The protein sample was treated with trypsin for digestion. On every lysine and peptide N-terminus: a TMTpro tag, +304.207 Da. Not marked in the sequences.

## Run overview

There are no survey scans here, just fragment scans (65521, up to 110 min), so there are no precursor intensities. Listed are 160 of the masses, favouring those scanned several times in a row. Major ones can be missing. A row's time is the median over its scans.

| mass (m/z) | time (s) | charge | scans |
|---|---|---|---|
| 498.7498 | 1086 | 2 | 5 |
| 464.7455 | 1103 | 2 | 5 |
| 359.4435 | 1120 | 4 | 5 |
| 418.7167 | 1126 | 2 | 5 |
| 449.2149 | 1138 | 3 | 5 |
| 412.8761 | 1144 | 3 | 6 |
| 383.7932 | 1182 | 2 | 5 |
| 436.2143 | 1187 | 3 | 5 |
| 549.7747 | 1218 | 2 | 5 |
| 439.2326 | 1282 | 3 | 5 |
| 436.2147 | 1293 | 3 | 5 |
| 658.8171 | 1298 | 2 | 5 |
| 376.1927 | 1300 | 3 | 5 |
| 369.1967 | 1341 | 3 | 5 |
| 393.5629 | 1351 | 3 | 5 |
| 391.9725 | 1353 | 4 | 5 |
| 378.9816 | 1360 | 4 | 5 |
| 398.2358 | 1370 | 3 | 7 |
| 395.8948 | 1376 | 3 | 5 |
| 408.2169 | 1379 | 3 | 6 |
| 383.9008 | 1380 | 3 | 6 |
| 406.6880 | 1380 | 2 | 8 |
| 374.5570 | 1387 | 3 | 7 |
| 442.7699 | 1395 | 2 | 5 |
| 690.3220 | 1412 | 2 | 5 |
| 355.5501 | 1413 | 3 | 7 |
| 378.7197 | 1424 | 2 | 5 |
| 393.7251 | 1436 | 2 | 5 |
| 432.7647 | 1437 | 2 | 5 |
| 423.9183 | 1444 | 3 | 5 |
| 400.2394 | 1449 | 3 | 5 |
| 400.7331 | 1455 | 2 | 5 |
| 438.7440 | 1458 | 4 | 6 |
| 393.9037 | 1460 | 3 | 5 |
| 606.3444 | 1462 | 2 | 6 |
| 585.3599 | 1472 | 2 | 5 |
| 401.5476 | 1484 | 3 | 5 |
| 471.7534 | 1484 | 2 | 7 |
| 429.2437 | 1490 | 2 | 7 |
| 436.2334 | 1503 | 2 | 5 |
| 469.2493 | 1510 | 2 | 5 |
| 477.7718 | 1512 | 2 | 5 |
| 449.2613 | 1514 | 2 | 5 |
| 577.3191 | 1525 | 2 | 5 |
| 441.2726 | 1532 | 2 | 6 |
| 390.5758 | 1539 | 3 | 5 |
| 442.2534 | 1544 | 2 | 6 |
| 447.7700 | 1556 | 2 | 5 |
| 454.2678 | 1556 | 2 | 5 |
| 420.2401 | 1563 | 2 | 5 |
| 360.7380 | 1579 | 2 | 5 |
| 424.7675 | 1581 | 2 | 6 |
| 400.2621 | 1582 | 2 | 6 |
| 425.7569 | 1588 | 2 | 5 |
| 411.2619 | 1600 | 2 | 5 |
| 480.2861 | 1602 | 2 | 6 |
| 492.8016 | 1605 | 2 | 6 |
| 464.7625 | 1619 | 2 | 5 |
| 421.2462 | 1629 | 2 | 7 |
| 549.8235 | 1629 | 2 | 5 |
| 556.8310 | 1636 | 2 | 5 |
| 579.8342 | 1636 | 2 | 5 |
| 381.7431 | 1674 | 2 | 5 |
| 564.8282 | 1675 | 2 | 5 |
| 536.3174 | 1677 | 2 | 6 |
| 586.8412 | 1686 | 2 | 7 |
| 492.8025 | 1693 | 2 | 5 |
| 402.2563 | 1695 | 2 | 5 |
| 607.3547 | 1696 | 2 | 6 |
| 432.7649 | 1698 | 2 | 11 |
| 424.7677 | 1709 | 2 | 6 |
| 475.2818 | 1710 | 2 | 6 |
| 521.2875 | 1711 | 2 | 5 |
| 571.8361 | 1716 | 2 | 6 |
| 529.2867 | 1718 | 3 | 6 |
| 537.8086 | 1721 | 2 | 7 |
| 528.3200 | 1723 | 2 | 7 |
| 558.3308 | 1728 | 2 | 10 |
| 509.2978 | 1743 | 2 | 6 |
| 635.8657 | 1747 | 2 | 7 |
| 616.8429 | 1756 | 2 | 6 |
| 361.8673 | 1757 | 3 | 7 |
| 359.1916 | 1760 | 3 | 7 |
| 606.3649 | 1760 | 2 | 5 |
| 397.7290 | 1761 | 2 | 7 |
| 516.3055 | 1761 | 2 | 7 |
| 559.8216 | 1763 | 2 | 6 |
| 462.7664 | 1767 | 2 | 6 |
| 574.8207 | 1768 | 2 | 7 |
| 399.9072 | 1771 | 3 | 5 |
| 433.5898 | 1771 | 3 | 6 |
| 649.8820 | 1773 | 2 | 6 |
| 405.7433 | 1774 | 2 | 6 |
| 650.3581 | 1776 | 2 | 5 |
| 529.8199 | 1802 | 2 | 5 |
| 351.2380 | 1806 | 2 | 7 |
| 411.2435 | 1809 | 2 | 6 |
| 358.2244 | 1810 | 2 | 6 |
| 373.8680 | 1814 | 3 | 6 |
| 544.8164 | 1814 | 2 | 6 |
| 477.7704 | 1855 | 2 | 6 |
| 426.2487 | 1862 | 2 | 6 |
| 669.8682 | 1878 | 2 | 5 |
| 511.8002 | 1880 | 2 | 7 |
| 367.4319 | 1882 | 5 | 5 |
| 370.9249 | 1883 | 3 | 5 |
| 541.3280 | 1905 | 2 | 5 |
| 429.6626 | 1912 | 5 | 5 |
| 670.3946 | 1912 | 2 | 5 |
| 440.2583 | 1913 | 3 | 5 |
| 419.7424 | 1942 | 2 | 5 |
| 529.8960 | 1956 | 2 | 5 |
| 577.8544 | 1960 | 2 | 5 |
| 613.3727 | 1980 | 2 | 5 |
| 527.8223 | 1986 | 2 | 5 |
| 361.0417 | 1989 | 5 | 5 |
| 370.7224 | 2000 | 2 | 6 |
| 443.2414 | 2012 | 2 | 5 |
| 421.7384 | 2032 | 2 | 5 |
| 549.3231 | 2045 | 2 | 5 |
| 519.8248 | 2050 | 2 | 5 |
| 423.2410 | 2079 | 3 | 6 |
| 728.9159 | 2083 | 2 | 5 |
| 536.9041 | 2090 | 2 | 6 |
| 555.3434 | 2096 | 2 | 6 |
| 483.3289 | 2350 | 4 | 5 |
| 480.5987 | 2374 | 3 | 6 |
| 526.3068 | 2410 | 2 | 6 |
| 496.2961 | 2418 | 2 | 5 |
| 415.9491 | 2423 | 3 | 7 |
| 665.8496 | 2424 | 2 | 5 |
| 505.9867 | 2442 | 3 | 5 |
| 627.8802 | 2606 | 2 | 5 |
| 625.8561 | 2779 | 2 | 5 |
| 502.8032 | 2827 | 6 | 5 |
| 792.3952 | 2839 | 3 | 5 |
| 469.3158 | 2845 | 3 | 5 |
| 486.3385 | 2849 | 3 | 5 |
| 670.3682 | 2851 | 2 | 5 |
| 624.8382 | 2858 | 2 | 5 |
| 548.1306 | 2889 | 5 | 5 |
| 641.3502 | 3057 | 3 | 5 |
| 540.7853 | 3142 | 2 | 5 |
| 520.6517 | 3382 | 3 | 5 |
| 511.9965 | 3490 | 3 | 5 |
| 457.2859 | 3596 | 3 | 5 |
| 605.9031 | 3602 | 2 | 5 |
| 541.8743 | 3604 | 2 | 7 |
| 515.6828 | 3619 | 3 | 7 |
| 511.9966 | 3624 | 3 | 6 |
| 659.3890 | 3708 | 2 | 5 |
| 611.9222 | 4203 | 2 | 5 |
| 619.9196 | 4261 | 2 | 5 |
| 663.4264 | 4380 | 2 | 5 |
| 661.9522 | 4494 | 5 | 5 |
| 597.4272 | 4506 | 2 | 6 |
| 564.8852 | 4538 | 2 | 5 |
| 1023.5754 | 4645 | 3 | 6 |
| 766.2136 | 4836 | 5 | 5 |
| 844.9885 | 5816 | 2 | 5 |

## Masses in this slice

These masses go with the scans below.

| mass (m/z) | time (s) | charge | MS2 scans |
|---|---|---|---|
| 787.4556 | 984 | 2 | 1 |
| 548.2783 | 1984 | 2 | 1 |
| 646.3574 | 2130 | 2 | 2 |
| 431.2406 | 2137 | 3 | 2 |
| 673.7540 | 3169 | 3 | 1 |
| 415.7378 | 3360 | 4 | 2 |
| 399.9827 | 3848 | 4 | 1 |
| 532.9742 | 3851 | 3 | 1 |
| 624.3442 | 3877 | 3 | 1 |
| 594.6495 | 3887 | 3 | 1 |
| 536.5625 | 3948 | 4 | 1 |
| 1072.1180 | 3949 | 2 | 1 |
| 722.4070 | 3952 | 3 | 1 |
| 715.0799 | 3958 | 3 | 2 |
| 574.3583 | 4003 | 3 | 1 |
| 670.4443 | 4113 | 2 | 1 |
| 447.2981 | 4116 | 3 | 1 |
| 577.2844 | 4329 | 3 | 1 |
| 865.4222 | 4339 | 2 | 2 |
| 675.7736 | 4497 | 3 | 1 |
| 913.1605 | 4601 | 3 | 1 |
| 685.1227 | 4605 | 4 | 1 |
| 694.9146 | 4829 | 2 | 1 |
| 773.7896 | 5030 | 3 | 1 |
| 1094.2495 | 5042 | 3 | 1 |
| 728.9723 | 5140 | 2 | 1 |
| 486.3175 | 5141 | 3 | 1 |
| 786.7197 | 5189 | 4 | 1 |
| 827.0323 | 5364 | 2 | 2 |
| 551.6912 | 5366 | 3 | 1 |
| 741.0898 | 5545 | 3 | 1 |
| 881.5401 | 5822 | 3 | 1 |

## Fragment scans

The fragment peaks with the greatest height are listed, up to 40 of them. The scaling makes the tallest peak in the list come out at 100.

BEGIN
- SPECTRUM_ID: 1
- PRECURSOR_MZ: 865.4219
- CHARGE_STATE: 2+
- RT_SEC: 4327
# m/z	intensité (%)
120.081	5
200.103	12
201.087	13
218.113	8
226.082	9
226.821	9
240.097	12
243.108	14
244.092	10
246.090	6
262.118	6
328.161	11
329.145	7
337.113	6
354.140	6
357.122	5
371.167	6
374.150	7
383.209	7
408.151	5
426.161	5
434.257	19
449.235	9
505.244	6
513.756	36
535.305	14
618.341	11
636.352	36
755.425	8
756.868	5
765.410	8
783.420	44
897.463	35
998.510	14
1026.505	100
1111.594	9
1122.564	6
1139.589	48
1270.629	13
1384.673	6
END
Candidates:
1. ETTFNELMNQQA - near certain, 99%
Annotated peaks: Imm-F (120.081), y2-H2O (200.103), y2-NH3 (201.087), y2 (218.113), internal-NE-H2O (226.082), internal-NQ (243.108), internal-NE (244.092), internal-MN (246.090), internal-FN (262.118), y3-H2O (328.161), y3-NH3 (329.145), internal-NQQ (371.167), internal-MNQ (374.150), b1 (434.257), b2 (535.305), b3-H2O (618.341), b3 (636.352), a4 (755.425), b4-H2O (765.410), b4 (783.420), b5 (897.463), a6 (998.510), b6 (1026.505), a7 (1111.594), b7-NH3 (1122.564), b7 (1139.589), b8 (1270.629), b9 (1384.673)

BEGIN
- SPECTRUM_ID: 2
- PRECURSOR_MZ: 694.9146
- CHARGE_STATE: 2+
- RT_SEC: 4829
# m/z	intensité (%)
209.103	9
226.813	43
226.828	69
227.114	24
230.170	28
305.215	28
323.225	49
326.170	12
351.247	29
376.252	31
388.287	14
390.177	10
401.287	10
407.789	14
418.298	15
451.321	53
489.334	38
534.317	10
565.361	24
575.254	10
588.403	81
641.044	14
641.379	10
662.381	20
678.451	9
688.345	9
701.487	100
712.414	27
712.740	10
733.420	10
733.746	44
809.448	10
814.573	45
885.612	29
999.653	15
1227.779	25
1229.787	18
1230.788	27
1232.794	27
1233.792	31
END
Candidates:
1. AIVILANYAH - near certain, 99%
Annotated peaks: y2-H2O (209.103), y2 (227.114), whole tag (305.215), b1 (376.252), y3 (390.177), b2 (489.334), y5 (575.254), b3 (588.403), y6 (688.345), b4 (701.487), b5 (814.573), b6 (885.612), b7 (999.653)

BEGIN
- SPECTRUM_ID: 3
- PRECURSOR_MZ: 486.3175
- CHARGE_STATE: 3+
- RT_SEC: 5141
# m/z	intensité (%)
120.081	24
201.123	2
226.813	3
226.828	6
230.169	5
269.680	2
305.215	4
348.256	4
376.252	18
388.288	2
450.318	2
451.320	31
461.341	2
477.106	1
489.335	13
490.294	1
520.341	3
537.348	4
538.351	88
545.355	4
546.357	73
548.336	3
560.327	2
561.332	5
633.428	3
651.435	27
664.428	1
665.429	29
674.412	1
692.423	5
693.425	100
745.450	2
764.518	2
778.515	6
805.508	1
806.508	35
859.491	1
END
Candidates:
1. AIGFLLSK - near certain, 99%
Annotated peaks: Imm-F (120.081), internal-LS (201.123), y2 2+ (269.680), whole tag (305.215), a1 (348.256), b1 (376.252), y1 (451.320), a2 (461.341), b2 (489.335), y2-H2O (520.341), y2 (538.351), b3 (546.357), y3-H2O (633.428), y3 (651.435), a4 (665.429), b4 (693.425), y4 (764.518), a5 (778.515), b5 (806.508)

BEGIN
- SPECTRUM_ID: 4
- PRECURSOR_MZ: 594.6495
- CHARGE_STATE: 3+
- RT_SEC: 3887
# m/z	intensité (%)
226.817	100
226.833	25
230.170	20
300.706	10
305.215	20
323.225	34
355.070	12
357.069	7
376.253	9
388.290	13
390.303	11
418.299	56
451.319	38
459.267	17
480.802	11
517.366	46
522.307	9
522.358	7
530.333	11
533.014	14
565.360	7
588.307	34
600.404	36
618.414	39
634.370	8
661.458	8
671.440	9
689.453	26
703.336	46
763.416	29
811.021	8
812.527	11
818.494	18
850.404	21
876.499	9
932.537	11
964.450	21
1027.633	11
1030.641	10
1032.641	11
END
Candidates:
1. LVTAENFDENAVR - near certain, 99%
Annotated peaks: whole tag (305.215), a1 (390.303), b1 (418.299), y4 (459.267), b2 (517.366), y5 (588.307), b3-H2O (600.404), b3 (618.414), a4 (661.458), b4-H2O (671.440), b4 (689.453), y6 (703.336), b5 (818.494), y7 (850.404), b6 (932.537), y8 (964.450)

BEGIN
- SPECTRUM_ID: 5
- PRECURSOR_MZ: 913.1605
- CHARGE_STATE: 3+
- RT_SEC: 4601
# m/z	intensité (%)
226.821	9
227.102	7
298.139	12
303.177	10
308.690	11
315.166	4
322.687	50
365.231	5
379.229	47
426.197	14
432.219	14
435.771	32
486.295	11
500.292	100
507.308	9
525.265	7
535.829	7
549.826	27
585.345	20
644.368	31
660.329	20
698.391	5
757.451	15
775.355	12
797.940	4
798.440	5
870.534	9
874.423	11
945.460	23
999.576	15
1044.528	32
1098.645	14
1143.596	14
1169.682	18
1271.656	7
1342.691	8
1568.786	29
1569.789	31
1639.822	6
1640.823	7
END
Candidates:
1. TTHILEVAPEAQVVAVDIDEQR - near certain, 99%
Annotated peaks: internal-PE (227.102), internal-APE (298.139), y2 (303.177), b3 2+ (322.687), b4 2+ (379.229), internal-PEAQ (426.197), y3 (432.219), b5 2+ (435.771), b6 2+ (500.292), b2 (507.308), internal-PEAQV (525.265), b7 2+ (549.826), b8 2+ (585.345), b3 (644.368), y5 (660.329), b10 2+ (698.391), b4 (757.451), y6 (775.355), b12 2+ (797.940), b12 2+ 13C (798.440), b5 (870.534), y7 (874.423), y8 (945.460), b6 (999.576), y9 (1044.528), b7 (1098.645), y10 (1143.596), b8 (1169.682), y11 (1271.656), y12 (1342.691), y14 (1568.786), y14 13C (1569.789), y15 (1639.822), y15 13C (1640.823)

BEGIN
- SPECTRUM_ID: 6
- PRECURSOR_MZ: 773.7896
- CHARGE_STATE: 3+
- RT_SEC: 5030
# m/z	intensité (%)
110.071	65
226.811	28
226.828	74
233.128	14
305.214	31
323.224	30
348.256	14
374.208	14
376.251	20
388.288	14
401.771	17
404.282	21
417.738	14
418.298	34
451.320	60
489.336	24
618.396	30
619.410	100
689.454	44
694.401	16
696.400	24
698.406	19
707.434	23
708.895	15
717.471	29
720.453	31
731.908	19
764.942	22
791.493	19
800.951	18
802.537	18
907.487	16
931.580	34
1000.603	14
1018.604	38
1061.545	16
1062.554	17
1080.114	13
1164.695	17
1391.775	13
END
Candidates:
1. LASLLESHPYLATPAK - near certain, 99%
Annotated peaks: Imm-H (110.071), whole tag (305.214), internal-PYL (374.208), b1 (418.298), y1 (451.320), b2 (489.336), y3 (619.410), b4 (689.454), y4 (720.453), b11 2+ (764.942), y5 (791.493), b5 (802.537), b6 (931.580), b7-H2O (1000.603), b7 (1018.604), y8 (1164.695)

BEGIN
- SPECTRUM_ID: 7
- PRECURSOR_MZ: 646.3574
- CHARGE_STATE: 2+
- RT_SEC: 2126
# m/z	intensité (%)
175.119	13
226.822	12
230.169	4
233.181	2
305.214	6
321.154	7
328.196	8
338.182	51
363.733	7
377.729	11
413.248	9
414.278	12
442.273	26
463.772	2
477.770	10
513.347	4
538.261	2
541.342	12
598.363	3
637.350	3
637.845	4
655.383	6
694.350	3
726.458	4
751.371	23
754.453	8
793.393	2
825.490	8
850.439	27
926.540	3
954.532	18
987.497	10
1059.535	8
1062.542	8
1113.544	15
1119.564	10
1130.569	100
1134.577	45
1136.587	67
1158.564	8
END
Candidates:
1. HVGGVAEYR - near certain, 99%
Annotated peaks: y1 (175.119), whole tag (305.214), y2-NH3 (321.154), b4 2+ (328.196), y2 (338.182), b5 2+ (377.729), b6 2+ (413.248), a1 (414.278), b1 (442.273), b7 2+ (477.770), a2 (513.347), y4 (538.261), b2 (541.342), b3 (598.363), precursor-H2O 2+ (637.350), precursor-NH3 2+ (637.845), b4 (655.383), y6 (694.350), a5 (726.458), y7 (751.371), b5 (754.453), b6 (825.490), y8 (850.439), a7 (926.540), b7 (954.532)

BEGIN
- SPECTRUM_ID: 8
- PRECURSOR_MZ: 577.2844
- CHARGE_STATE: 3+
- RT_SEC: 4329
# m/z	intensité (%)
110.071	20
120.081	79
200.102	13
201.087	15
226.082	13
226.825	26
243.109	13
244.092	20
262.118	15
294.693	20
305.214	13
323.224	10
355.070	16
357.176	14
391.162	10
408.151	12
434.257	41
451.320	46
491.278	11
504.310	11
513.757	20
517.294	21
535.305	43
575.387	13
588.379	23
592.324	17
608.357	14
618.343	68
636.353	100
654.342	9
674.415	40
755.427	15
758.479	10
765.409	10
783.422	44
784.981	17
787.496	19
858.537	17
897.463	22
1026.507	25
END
Same neutral mass as scan 1, at another charge and at about the same time. Recurring here: that scan's b1, b2, b3, b4, b5 and b6.
Candidates:
1. ETTFNELMNQQA - near certain, 99%
Annotated peaks: Imm-F (120.081), y2-H2O (200.102), y2-NH3 (201.087), internal-NE-H2O (226.082), internal-NQ (243.109), internal-NE (244.092), internal-FN (262.118), whole tag (305.214), internal-NEL (357.176), internal-FNE (391.162), b1 (434.257), b2-H2O (517.294), b2 (535.305), a3 (608.357), b3-H2O (618.343), b3 (636.353), a4 (755.427), b4-H2O (765.409), b4 (783.422), b5 (897.463), b6 (1026.507)

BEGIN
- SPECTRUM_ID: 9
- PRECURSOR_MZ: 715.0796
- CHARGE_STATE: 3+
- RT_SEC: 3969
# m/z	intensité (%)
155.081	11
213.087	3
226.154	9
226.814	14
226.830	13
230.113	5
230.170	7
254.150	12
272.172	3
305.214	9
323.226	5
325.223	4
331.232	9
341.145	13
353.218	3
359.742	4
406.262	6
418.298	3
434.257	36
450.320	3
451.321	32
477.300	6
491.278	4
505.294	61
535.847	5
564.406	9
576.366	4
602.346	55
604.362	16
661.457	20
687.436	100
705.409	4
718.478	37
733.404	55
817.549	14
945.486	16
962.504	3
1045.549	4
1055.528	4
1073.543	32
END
Candidates:
1. EGIEPDQPGVVGPIK - near certain, 99%
Annotated peaks: internal-PG (155.081), internal-PD (213.087), internal-PGV (254.150), whole tag (305.214), y3 2+ (331.232), internal-PDQ (341.145), internal-PGVV (353.218), y4 2+ (359.742), a1 (406.262), b1 (434.257), y1 (451.321), b2 (491.278), y8 2+ (535.847), y2 (564.406), a3 (576.366), b3 (604.362), y3 (661.457), a4 (705.409), y4 (718.478), b4 (733.404), y5 (817.549), b6 (945.486), a7 (1045.549), b7-H2O (1055.528), b7 (1073.543)

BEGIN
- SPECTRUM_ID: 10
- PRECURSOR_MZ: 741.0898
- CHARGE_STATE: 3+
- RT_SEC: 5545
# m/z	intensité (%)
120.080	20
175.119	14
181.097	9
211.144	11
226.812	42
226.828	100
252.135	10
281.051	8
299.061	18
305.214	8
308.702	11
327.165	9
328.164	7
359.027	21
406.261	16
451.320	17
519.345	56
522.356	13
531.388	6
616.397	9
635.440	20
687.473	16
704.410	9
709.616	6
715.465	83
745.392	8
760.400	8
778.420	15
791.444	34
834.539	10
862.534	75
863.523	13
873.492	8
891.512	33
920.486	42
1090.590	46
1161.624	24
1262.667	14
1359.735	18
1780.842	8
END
Candidates:
1. TLPVFPTAGLESAMLTIR - near certain, 99%
Annotated peaks: Imm-F (120.080), y1 (175.119), internal-LP (211.144), whole tag (305.214), internal-PTAG (327.165), b1 (406.261), b2 (519.345), b3 (616.397), a4 (687.473), y6 (704.410), b4 (715.465), y14-NH3 2+ (745.392), y7 (791.444), a5 (834.539), b5 (862.534), y8 (920.486), y10 (1090.590), y11 (1161.624), y12 (1262.667), y13 (1359.735)

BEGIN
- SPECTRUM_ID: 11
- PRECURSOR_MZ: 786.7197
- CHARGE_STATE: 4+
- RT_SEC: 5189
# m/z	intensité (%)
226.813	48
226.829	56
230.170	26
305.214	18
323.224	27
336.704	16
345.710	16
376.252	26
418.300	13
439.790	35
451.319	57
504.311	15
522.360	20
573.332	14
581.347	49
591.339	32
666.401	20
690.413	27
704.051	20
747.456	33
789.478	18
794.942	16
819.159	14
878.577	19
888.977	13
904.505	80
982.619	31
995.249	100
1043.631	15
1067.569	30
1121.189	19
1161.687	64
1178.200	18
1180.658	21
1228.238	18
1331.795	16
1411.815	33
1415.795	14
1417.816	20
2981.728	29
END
Candidates:
1. AQSVVDYLISKGIPADKISAR - near certain, 99%
Annotated peaks: whole tag (305.214), b1 (376.252), y5 2+ (439.790), b2 (504.311), b3-H2O (573.332), y8 2+ (581.347), b3 (591.339), y10 2+ (666.401), b4 (690.413), y15 3+ (747.456), b5 (789.478), y5 (878.577), b6 (904.505), y13 2+ (982.619), b7 (1067.569), y8 (1161.687), y16 2+ (1178.200), b8 (1180.658), y10 (1331.795)

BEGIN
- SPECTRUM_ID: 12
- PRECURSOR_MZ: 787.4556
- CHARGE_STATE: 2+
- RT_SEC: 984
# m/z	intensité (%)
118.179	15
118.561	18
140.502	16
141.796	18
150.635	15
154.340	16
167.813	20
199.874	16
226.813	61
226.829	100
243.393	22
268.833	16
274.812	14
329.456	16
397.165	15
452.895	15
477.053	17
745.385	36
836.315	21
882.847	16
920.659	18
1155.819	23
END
Candidates: unknown

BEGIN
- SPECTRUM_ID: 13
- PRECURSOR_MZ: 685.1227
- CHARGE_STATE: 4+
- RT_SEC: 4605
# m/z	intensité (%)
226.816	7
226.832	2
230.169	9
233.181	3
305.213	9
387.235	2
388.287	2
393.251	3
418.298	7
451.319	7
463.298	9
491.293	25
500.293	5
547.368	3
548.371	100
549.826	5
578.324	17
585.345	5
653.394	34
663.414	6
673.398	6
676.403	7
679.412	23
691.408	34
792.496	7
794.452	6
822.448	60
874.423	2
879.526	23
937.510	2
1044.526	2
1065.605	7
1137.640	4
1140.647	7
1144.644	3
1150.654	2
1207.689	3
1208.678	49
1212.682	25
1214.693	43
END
Same neutral mass as scan 5, at another charge and at about the same time. Recurring here: scan 5's b6 2+, b7 2+, b8 2+, y7 and y9.
Candidates:
1. TTHILEVAPEAQVVAVDIDEQR - toss-up, 60%
Annotated peaks: whole tag (305.213), b6 2+ (500.293), b7 2+ (549.826), b8 2+ (585.345), y7 (874.423), y9 (1044.526)

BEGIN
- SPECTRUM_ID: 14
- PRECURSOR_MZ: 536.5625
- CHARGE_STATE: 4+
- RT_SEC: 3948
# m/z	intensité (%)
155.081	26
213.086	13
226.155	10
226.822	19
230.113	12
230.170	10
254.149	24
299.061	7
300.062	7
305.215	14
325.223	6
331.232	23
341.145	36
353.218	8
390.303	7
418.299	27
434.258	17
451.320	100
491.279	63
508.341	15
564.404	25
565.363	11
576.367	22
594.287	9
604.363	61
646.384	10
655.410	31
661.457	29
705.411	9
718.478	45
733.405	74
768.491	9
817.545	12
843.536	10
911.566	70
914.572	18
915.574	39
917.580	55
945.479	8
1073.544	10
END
The same neutral mass as scan 9, at another charge and at about the same time. Recurring here: that scan's b6, b7, y1, y2, y3, y3 2+, y4 and y5.
Candidates:
1. EGIEPDQPGVVGPIK - near certain, 99%
Annotated peaks: internal-PG (155.081), internal-PD (213.086), internal-PGV (254.149), whole tag (305.215), y3 2+ (331.232), internal-PDQ (341.145), internal-PGVV (353.218), b1 (434.258), y1 (451.320), b2 (491.279), y2 (564.404), a3 (576.367), internal-PDQPGV (594.287), b3 (604.363), y3 (661.457), a4 (705.411), y4 (718.478), b4 (733.405), y5 (817.545), b6 (945.479), b7 (1073.544)

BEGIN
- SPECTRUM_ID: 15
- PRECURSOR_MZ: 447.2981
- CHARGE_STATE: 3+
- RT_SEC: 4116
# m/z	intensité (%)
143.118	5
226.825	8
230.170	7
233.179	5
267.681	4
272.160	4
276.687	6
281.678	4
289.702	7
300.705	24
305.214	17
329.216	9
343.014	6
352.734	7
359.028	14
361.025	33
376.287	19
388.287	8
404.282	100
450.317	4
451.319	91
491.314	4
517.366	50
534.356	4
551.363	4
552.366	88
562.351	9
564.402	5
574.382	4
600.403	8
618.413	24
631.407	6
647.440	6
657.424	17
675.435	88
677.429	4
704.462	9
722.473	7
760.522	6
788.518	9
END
Candidates:
1. VLTGLTK - near certain, 99%
Annotated peaks: y2-H2O 2+ (267.681), internal-LTG (272.160), y2 2+ (276.687), whole tag (305.214), y4-H2O 2+ (352.734), a1 (376.287), b1 (404.282), y1 (451.319), b2 (517.366), y2-H2O (534.356), y2 (552.366), b3-H2O (600.403), b3 (618.413), y3-H2O (647.440), b4-H2O (657.424), b4 (675.435), y4-H2O (704.462), y4 (722.473), a5 (760.522), b5 (788.518)

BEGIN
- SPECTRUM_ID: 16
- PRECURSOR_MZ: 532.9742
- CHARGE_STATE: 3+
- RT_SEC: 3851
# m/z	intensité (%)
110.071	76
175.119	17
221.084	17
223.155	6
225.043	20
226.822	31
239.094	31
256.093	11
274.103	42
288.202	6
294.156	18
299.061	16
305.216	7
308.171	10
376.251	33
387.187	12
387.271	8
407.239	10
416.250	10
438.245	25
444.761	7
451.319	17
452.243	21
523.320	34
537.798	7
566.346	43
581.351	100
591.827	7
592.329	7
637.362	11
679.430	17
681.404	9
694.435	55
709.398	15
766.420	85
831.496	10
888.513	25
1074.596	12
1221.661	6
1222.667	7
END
Candidates:
1. AFWGHIGHVIR - near certain, 99%
Annotated peaks: Imm-H (110.071), y1 (175.119), y2 (288.202), internal-GHV (294.156), whole tag (305.216), internal-GHI (308.171), b1 (376.251), y3 (387.271), internal-IGHV (407.239), y7 2+ (416.250), y8 2+ (444.761), b5 2+ (452.243), b2 (523.320), y9 2+ (537.798), y5 (581.351), a3 (681.404), y6 (694.435), b3 (709.398), b4 (766.420), y7 (831.496), y8 (888.513), y9 (1074.596), y10 (1221.661), y10 13C (1222.667)

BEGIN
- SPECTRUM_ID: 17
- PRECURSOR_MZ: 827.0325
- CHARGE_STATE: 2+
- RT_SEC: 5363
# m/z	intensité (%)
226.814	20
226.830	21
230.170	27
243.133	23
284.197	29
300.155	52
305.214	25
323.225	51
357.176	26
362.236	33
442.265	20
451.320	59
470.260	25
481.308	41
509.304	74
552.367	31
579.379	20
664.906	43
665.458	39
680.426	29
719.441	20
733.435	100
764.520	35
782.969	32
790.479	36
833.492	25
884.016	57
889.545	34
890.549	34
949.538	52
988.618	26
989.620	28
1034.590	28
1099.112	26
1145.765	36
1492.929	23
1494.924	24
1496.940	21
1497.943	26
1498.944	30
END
Candidates:
1. GFPLAVVLTK - near certain, 99%
Annotated peaks: internal-LAV (284.197), whole tag (305.214), b1 (362.236), y1 (451.320), a2 (481.308), b2 (509.304), y2 (552.367), y3 (665.458), b4 (719.441), y4 (764.520), b5 (790.479), b6 (889.545), b6 13C (890.549), b7 (988.618), b7 13C (989.620)

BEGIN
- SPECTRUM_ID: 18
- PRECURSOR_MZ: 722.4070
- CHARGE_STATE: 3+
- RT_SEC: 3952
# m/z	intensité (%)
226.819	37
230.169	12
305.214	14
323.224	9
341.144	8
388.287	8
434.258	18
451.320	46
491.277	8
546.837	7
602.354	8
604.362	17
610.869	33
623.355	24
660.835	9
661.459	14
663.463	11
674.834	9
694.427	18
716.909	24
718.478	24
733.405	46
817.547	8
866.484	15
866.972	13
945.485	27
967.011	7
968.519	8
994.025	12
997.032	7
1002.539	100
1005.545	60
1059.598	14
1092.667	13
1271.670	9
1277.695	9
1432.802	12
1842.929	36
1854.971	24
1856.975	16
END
Candidates: unidentified

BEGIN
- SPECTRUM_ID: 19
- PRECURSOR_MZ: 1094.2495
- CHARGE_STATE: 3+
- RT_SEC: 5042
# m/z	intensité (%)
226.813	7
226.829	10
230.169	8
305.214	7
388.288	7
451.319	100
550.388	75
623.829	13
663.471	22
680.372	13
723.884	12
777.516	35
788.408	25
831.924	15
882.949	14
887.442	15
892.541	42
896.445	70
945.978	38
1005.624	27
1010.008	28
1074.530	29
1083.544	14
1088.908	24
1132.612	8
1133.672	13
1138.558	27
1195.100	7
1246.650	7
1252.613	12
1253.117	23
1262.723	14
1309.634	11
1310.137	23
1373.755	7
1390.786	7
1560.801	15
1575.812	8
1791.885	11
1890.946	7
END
Candidates:
1. TNREPVMNLSESEVQEQLDNLVK - near certain, 99%
Annotated peaks: whole tag (305.214), y1 (451.319), y2 (550.388), b8 2+ (623.829), y3 (663.471), b9 2+ (680.372), b10 2+ (723.884), y4 (777.516), b11 2+ (788.408), b12 2+ (831.924), b13-H2O 2+ (887.442), y5 (892.541), b13 2+ (896.445), b14 2+ (945.978), y6 (1005.624), b15 2+ (1010.008), b16 2+ (1074.530), b7 (1132.612), y7 (1133.672), b17 2+ (1138.558), b18 2+ (1195.100), b8 (1246.650), b19 2+ (1252.613), b19 2+ 13C (1253.117), y8 (1262.723), b20 2+ (1309.634), b20 2+ 13C (1310.137), y9-NH3 (1373.755), y9 (1390.786), b11 (1575.812), b13 (1791.885), b14 (1890.946)

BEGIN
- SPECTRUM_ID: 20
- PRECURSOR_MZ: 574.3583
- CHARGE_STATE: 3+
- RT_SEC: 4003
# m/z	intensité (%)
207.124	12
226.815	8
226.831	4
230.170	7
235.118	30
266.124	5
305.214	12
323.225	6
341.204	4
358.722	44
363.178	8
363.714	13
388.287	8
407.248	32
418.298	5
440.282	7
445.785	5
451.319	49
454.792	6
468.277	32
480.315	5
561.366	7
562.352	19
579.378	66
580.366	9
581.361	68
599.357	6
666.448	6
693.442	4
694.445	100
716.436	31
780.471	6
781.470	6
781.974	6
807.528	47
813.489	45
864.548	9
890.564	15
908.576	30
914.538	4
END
Candidates:
1. YLLLTPHQK - near certain, 99%
Annotated peaks: internal-PH-CO (207.124), internal-PH (235.118), internal-HQ (266.124), whole tag (305.214), y3 2+ (358.722), internal-PHQ (363.178), y4 2+ (407.248), a1 (440.282), y1 (451.319), b1 (468.277), y2-H2O (561.366), y2-NH3 (562.352), y2 (579.378), b2 (581.361), a3 (666.448), b3 (694.445), y3 (716.436), b4 (807.528), y4 (813.489), b5-H2O (890.564), b5 (908.576), y5 (914.538)

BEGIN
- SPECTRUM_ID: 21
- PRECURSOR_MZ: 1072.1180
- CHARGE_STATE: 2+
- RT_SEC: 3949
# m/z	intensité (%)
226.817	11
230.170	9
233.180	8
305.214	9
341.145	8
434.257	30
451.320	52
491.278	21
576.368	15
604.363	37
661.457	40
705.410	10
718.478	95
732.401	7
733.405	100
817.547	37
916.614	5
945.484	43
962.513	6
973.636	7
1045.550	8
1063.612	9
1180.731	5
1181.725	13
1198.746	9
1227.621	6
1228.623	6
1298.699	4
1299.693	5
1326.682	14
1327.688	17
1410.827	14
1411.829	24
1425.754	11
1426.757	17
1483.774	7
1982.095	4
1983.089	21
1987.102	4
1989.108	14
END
The same neutral mass as scan 14, at another charge and at about the same time. Recurring here: scan 14's b2, b3, b4, b6, y1, y3, y4 and y5.
Candidates:
1. EGIEPDQPGVVGPIK - near certain, 99%
Annotated peaks: whole tag (305.214), internal-PDQ (341.145), b1 (434.257), y1 (451.320), b2 (491.278), a3 (576.368), b3 (604.363), y3 (661.457), a4 (705.410), y4 (718.478), b4 (733.405), y5 (817.547), y6 (916.614), b6 (945.484), y7 (973.636), precursor-NH3 2+ (1063.612), y9-NH3 (1181.725), y9 (1198.746), b9 (1227.621), b9 13C (1228.623), a10 (1298.699), a10 13C (1299.693), b10 (1326.682), b10 13C (1327.688), y11 (1410.827), b11 (1425.754), b11 13C (1426.757)

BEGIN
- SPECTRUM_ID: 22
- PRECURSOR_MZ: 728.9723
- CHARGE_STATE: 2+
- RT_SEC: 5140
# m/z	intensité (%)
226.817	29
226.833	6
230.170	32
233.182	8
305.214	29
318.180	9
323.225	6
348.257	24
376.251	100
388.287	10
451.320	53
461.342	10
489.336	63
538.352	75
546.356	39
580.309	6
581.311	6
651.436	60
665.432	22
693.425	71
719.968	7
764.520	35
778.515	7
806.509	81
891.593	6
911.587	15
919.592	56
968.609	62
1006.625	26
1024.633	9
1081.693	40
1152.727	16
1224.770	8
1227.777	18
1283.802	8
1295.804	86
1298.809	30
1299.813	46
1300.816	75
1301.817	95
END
The same neutral mass as scan 3, in a different charge state and at about the same time. Recurring here: scan 3's b2, b3, b4, b5, y1, y2, y3 and y4.
Candidates:
1. AIGFLLSK - near certain, 99%
Annotated peaks: whole tag (305.214), internal-IGF (318.180), a1 (348.257), b1 (376.251), y1 (451.320), a2 (461.342), b2 (489.336), y2 (538.352), b3 (546.356), y3 (651.436), a4 (665.432), b4 (693.425), precursor-H2O 2+ (719.968), y4 (764.520), a5 (778.515), b5 (806.509), a6 (891.593), y5 (911.587), b6 (919.592), y6 (968.609), b7 (1006.625), y7 (1081.693)

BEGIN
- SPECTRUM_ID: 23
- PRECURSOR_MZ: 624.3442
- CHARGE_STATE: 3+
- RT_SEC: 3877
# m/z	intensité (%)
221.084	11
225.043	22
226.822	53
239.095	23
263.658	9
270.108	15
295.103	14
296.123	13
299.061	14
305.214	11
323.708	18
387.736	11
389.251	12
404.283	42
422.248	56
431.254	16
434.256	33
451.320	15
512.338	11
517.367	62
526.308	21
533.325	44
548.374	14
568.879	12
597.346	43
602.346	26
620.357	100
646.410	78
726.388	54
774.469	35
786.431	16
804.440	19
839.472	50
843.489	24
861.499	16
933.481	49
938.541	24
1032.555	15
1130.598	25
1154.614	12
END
Candidates:
1. EVSPSEVLEAHITR - near certain, 99%
Annotated peaks: y4 2+ (263.658), whole tag (305.214), y3 (389.251), b1 (434.256), y4 (526.308), b2 (533.325), y5 (597.346), b3-H2O (602.346), b3 (620.357), y6 (726.388), b5-H2O (786.431), b5 (804.440), y7 (839.472), b6 (933.481), y8 (938.541), b7 (1032.555), y10 (1154.614)

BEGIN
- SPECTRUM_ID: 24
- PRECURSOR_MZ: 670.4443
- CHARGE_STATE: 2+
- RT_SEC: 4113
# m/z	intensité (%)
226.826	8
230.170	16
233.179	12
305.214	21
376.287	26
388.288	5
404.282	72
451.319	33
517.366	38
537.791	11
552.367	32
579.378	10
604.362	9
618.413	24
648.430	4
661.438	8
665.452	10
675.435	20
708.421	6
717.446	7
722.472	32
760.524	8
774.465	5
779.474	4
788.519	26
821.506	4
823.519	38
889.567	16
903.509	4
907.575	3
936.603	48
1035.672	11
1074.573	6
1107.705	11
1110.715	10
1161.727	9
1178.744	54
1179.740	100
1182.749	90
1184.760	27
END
The same neutral mass as scan 15, in a different charge state and at about the same time. Recurring here: that scan's b1, b2, b3, b4, b5, y1, y2 and y4.
Candidates:
1. VLTGLTK - near certain, 99%
Annotated peaks: whole tag (305.214), a1 (376.287), b1 (404.282), y1 (451.319), b2 (517.366), y2 (552.367), b3 (618.413), y3-NH3 (648.430), precursor-H2O 2+ (661.438), y3 (665.452), b4 (675.435), y4 (722.472), a5 (760.524), b5 (788.519), y5 (823.519), b6 (889.567), y6 (936.603)

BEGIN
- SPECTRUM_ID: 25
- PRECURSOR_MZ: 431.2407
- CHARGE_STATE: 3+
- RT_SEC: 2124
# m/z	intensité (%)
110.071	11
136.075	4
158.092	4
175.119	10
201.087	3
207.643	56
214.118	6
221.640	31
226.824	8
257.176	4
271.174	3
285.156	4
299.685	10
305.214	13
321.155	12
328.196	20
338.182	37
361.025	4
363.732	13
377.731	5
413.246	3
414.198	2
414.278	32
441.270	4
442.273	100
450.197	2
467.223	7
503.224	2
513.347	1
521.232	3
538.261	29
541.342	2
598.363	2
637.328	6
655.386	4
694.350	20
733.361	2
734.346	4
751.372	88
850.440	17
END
The same neutral mass as scan 7, in a different charge state and at about the same time. Shared peaks include scan 7's b5 2+, b6 2+, y1, y2, y4, y6, y7 and y8.
Candidates:
1. HVGGVAEYR - near certain, 99%
Annotated peaks: Imm-H (110.071), Imm-Y (136.075), y1-NH3 (158.092), y1 (175.119), internal-AE (201.087), internal-VGG (214.118), b1 2+ (221.640), b2 2+ (271.174), internal-GGVA (285.156), b3 2+ (299.685), whole tag (305.214), y2-NH3 (321.155), b4 2+ (328.196), y2 (338.182), b5 2+ (377.731), b6 2+ (413.246), a1 (414.278), b1 (442.273), y3-NH3 (450.197), y3 (467.223), a2 (513.347), y4-NH3 (521.232), y4 (538.261), b2 (541.342), b3 (598.363), y5 (637.328), b4 (655.386), y6 (694.350), y7-H2O (733.361), y7-NH3 (734.346), y7 (751.372), y8 (850.440)

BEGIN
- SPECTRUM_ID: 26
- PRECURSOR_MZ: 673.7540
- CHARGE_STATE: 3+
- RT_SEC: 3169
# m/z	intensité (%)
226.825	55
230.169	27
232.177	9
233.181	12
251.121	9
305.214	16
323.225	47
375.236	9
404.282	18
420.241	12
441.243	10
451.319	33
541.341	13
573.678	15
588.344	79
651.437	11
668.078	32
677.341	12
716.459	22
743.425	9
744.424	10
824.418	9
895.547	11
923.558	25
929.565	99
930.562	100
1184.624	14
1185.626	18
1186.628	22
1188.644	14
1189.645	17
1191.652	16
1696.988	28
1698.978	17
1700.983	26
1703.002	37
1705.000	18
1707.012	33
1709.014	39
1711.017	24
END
Candidates:
1. KFKDNVLSR - long shot, 35%
Annotated peaks: whole tag (305.214), y3 (375.236), y5 (588.344), precursor-NH3 3+ (668.078), b4 2+ (716.459)

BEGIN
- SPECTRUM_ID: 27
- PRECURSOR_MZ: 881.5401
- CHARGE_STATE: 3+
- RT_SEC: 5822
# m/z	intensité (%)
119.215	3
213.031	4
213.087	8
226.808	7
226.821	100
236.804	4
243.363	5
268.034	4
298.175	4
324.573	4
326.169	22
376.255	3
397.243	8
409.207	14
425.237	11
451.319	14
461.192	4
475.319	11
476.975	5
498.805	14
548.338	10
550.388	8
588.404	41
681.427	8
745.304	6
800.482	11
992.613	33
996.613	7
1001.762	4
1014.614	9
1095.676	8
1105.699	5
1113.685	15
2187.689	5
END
Candidates:
1. AVIPDLTVPDLVIPTLMVK - near certain, 99%
Annotated peaks: internal-PD (213.087), internal-TVP (298.175), internal-IPD (326.169), b1 (376.255), internal-VIPD (425.237), y1 (451.319), b2 (475.319), y2 (550.388), b3 (588.404), y3 (681.427), b5 (800.482), y6 (992.613), b7-H2O (996.613), b7 (1014.614), b8-H2O (1095.676), y7 (1105.699), b8 (1113.685)

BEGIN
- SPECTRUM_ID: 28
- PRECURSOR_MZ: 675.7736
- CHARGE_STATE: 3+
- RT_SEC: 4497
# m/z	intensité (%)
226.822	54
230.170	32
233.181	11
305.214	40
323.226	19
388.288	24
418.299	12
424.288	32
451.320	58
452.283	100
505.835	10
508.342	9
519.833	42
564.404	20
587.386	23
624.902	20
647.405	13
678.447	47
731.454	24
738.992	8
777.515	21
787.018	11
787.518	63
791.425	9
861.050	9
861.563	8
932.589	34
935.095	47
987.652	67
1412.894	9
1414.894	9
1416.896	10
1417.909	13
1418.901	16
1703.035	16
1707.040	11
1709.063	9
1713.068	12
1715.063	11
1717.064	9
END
Candidates:
1. FPGKPLVNLK - near certain, 99%
Annotated peaks: whole tag (305.214), a1 (424.288), y1 (451.320), b1 (452.283), b4 2+ (519.833), y2 (564.404), internal-PGK (587.386), b6 2+ (624.902), y3 (678.447), b8 2+ (731.454), y8 2+ (738.992), y4 (777.515), y9 2+ (787.518), y6 (987.652)

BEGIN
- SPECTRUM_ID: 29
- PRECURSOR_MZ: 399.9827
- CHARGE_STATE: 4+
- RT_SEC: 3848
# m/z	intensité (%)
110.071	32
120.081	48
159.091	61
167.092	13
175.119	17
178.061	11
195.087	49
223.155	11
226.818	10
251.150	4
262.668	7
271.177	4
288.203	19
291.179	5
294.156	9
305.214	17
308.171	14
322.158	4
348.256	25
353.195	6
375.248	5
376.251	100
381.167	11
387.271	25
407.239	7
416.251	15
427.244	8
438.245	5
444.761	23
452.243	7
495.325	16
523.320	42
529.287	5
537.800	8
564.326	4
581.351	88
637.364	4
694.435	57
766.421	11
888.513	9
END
Same neutral mass as scan 16, in a different charge state and at about the same time. The peaks in common include that scan's y2, y3, y5, y6, y7 2+, y8, y8 2+ and y9 2+.
Candidates:
1. AFWGHIGHVIR - near certain, 99%
Annotated peaks: Imm-H (110.071), Imm-F (120.081), Imm-W (159.091), internal-GH-CO (167.092), y1 (175.119), internal-GH (195.087), internal-HI-CO (223.155), internal-HI (251.150), y4 2+ (262.668), y2-NH3 (271.177), y2 (288.203), y5 2+ (291.179), internal-GHV (294.156), whole tag (305.214), internal-GHI (308.171), a1 (348.256), b1 (376.251), internal-WGH (381.167), y3 (387.271), internal-IGHV (407.239), y7 2+ (416.251), y8 2+ (444.761), b5 2+ (452.243), a2 (495.325), b2 (523.320), y9-NH3 2+ (529.287), y9 2+ (537.800), y5-NH3 (564.326), y5 (581.351), y6 (694.435), b4 (766.421), y8 (888.513)

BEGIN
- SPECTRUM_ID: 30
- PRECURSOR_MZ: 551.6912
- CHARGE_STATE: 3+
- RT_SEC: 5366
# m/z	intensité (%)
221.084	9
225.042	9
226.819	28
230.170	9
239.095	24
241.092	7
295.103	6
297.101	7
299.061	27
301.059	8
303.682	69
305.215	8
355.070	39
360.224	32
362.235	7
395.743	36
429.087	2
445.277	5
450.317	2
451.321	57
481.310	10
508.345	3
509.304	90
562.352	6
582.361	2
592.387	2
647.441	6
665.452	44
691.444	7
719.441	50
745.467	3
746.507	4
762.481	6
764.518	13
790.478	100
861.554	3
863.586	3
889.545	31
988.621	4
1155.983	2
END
The same neutral mass as scan 17, in a different charge state and at about the same time. Recurring here: scan 17's b2, b4, b5, b6, b7, y1, y3 and y4.
Candidates:
1. GFPLAVVLTK - near certain, 99%
Annotated peaks: whole tag (305.215), b1 (362.235), y1 (451.321), a2 (481.310), b2 (509.304), y3-H2O (647.441), y3 (665.452), a4 (691.444), b4 (719.441), y4-H2O (746.507), a5 (762.481), y4 (764.518), b5 (790.478), a6 (861.554), y5 (863.586), b6 (889.545), b7 (988.621)

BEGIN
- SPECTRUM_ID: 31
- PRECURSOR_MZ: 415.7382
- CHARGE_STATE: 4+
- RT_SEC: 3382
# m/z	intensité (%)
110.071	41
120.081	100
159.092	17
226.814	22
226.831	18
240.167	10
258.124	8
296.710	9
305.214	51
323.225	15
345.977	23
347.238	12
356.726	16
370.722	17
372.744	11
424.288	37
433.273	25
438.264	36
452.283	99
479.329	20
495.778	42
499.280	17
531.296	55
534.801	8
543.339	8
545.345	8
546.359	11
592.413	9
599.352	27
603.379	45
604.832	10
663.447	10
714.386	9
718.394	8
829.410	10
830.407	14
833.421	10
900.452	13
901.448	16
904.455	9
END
Candidates:
1. FFADMHRK - near certain, 98%
Annotated peaks: Imm-H (110.071), Imm-F (120.081), whole tag (305.214), y3 2+ (372.744), a1 (424.288), y4 2+ (438.264), b1 (452.283), y5 2+ (495.778), y6 2+ (531.296), b2 (599.352), y7 2+ (604.832)

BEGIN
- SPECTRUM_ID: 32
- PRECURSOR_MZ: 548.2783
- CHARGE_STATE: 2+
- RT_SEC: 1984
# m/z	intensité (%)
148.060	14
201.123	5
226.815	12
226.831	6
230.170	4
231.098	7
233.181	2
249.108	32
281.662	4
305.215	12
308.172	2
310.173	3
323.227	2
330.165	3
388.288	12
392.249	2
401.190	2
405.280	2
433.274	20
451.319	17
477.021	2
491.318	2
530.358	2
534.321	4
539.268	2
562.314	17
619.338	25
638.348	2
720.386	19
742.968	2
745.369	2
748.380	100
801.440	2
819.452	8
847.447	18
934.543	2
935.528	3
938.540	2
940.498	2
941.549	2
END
Candidates:
1. QEGEVTE - very likely, 90%
Annotated peaks: y1 (148.060), internal-VT (201.123), y2-H2O (231.098), y2 (249.108), whole tag (305.215), y3-H2O (330.165), a1 (405.280), b1 (433.274), a2 (534.321), precursor-H2O 2+ (539.268), b2 (562.314), b3 (619.338), a4 (720.386), b4 (748.380), a5 (819.452), b5 (847.447)

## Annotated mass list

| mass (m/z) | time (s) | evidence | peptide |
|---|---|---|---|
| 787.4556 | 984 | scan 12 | no label |
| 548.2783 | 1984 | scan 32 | QEGEVTE |
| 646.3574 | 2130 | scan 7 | HVGGVAEYR |
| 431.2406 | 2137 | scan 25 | HVGGVAEYR |
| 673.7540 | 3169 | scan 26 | KFKDNVLSR (only a guess) |
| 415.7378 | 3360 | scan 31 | FFADMHRK |
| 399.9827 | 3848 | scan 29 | AFWGHIGHVIR |
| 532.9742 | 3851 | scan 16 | AFWGHIGHVIR |
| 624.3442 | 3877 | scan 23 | EVSPSEVLEAHITR |
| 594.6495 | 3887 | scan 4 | LVTAENFDENAVR |
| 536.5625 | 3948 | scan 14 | EGIEPDQPGVVGPIK |
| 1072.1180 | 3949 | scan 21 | EGIEPDQPGVVGPIK |
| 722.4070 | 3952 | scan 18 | no label |
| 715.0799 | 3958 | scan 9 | EGIEPDQPGVVGPIK |
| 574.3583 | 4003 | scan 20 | YLLLTPHQK |
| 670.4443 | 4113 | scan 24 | VLTGLTK |
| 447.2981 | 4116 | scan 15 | VLTGLTK |
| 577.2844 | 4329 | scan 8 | ETTFNELMNQQA |
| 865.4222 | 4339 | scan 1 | ETTFNELMNQQA |
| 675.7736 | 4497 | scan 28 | FPGKPLVNLK |
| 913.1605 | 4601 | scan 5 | TTHILEVAPEAQVVAVDIDEQR |
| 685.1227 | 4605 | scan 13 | TTHILEVAPEAQVVAVDIDEQR (uncertain) |
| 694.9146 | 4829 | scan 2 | AIVILANYAH |
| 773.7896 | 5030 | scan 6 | LASLLESHPYLATPAK |
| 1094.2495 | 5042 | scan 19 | TNREPVMNLSESEVQEQLDNLVK |
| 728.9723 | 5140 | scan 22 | AIGFLLSK |
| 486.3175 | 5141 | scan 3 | AIGFLLSK |
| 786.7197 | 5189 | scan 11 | AQSVVDYLISKGIPADKISAR |
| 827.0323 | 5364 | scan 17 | GFPLAVVLTK |
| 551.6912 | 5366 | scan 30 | GFPLAVVLTK |
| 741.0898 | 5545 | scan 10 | TLPVFPTAGLESAMLTIR |
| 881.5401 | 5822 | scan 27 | AVIPDLTVPDLVIPTLMVK |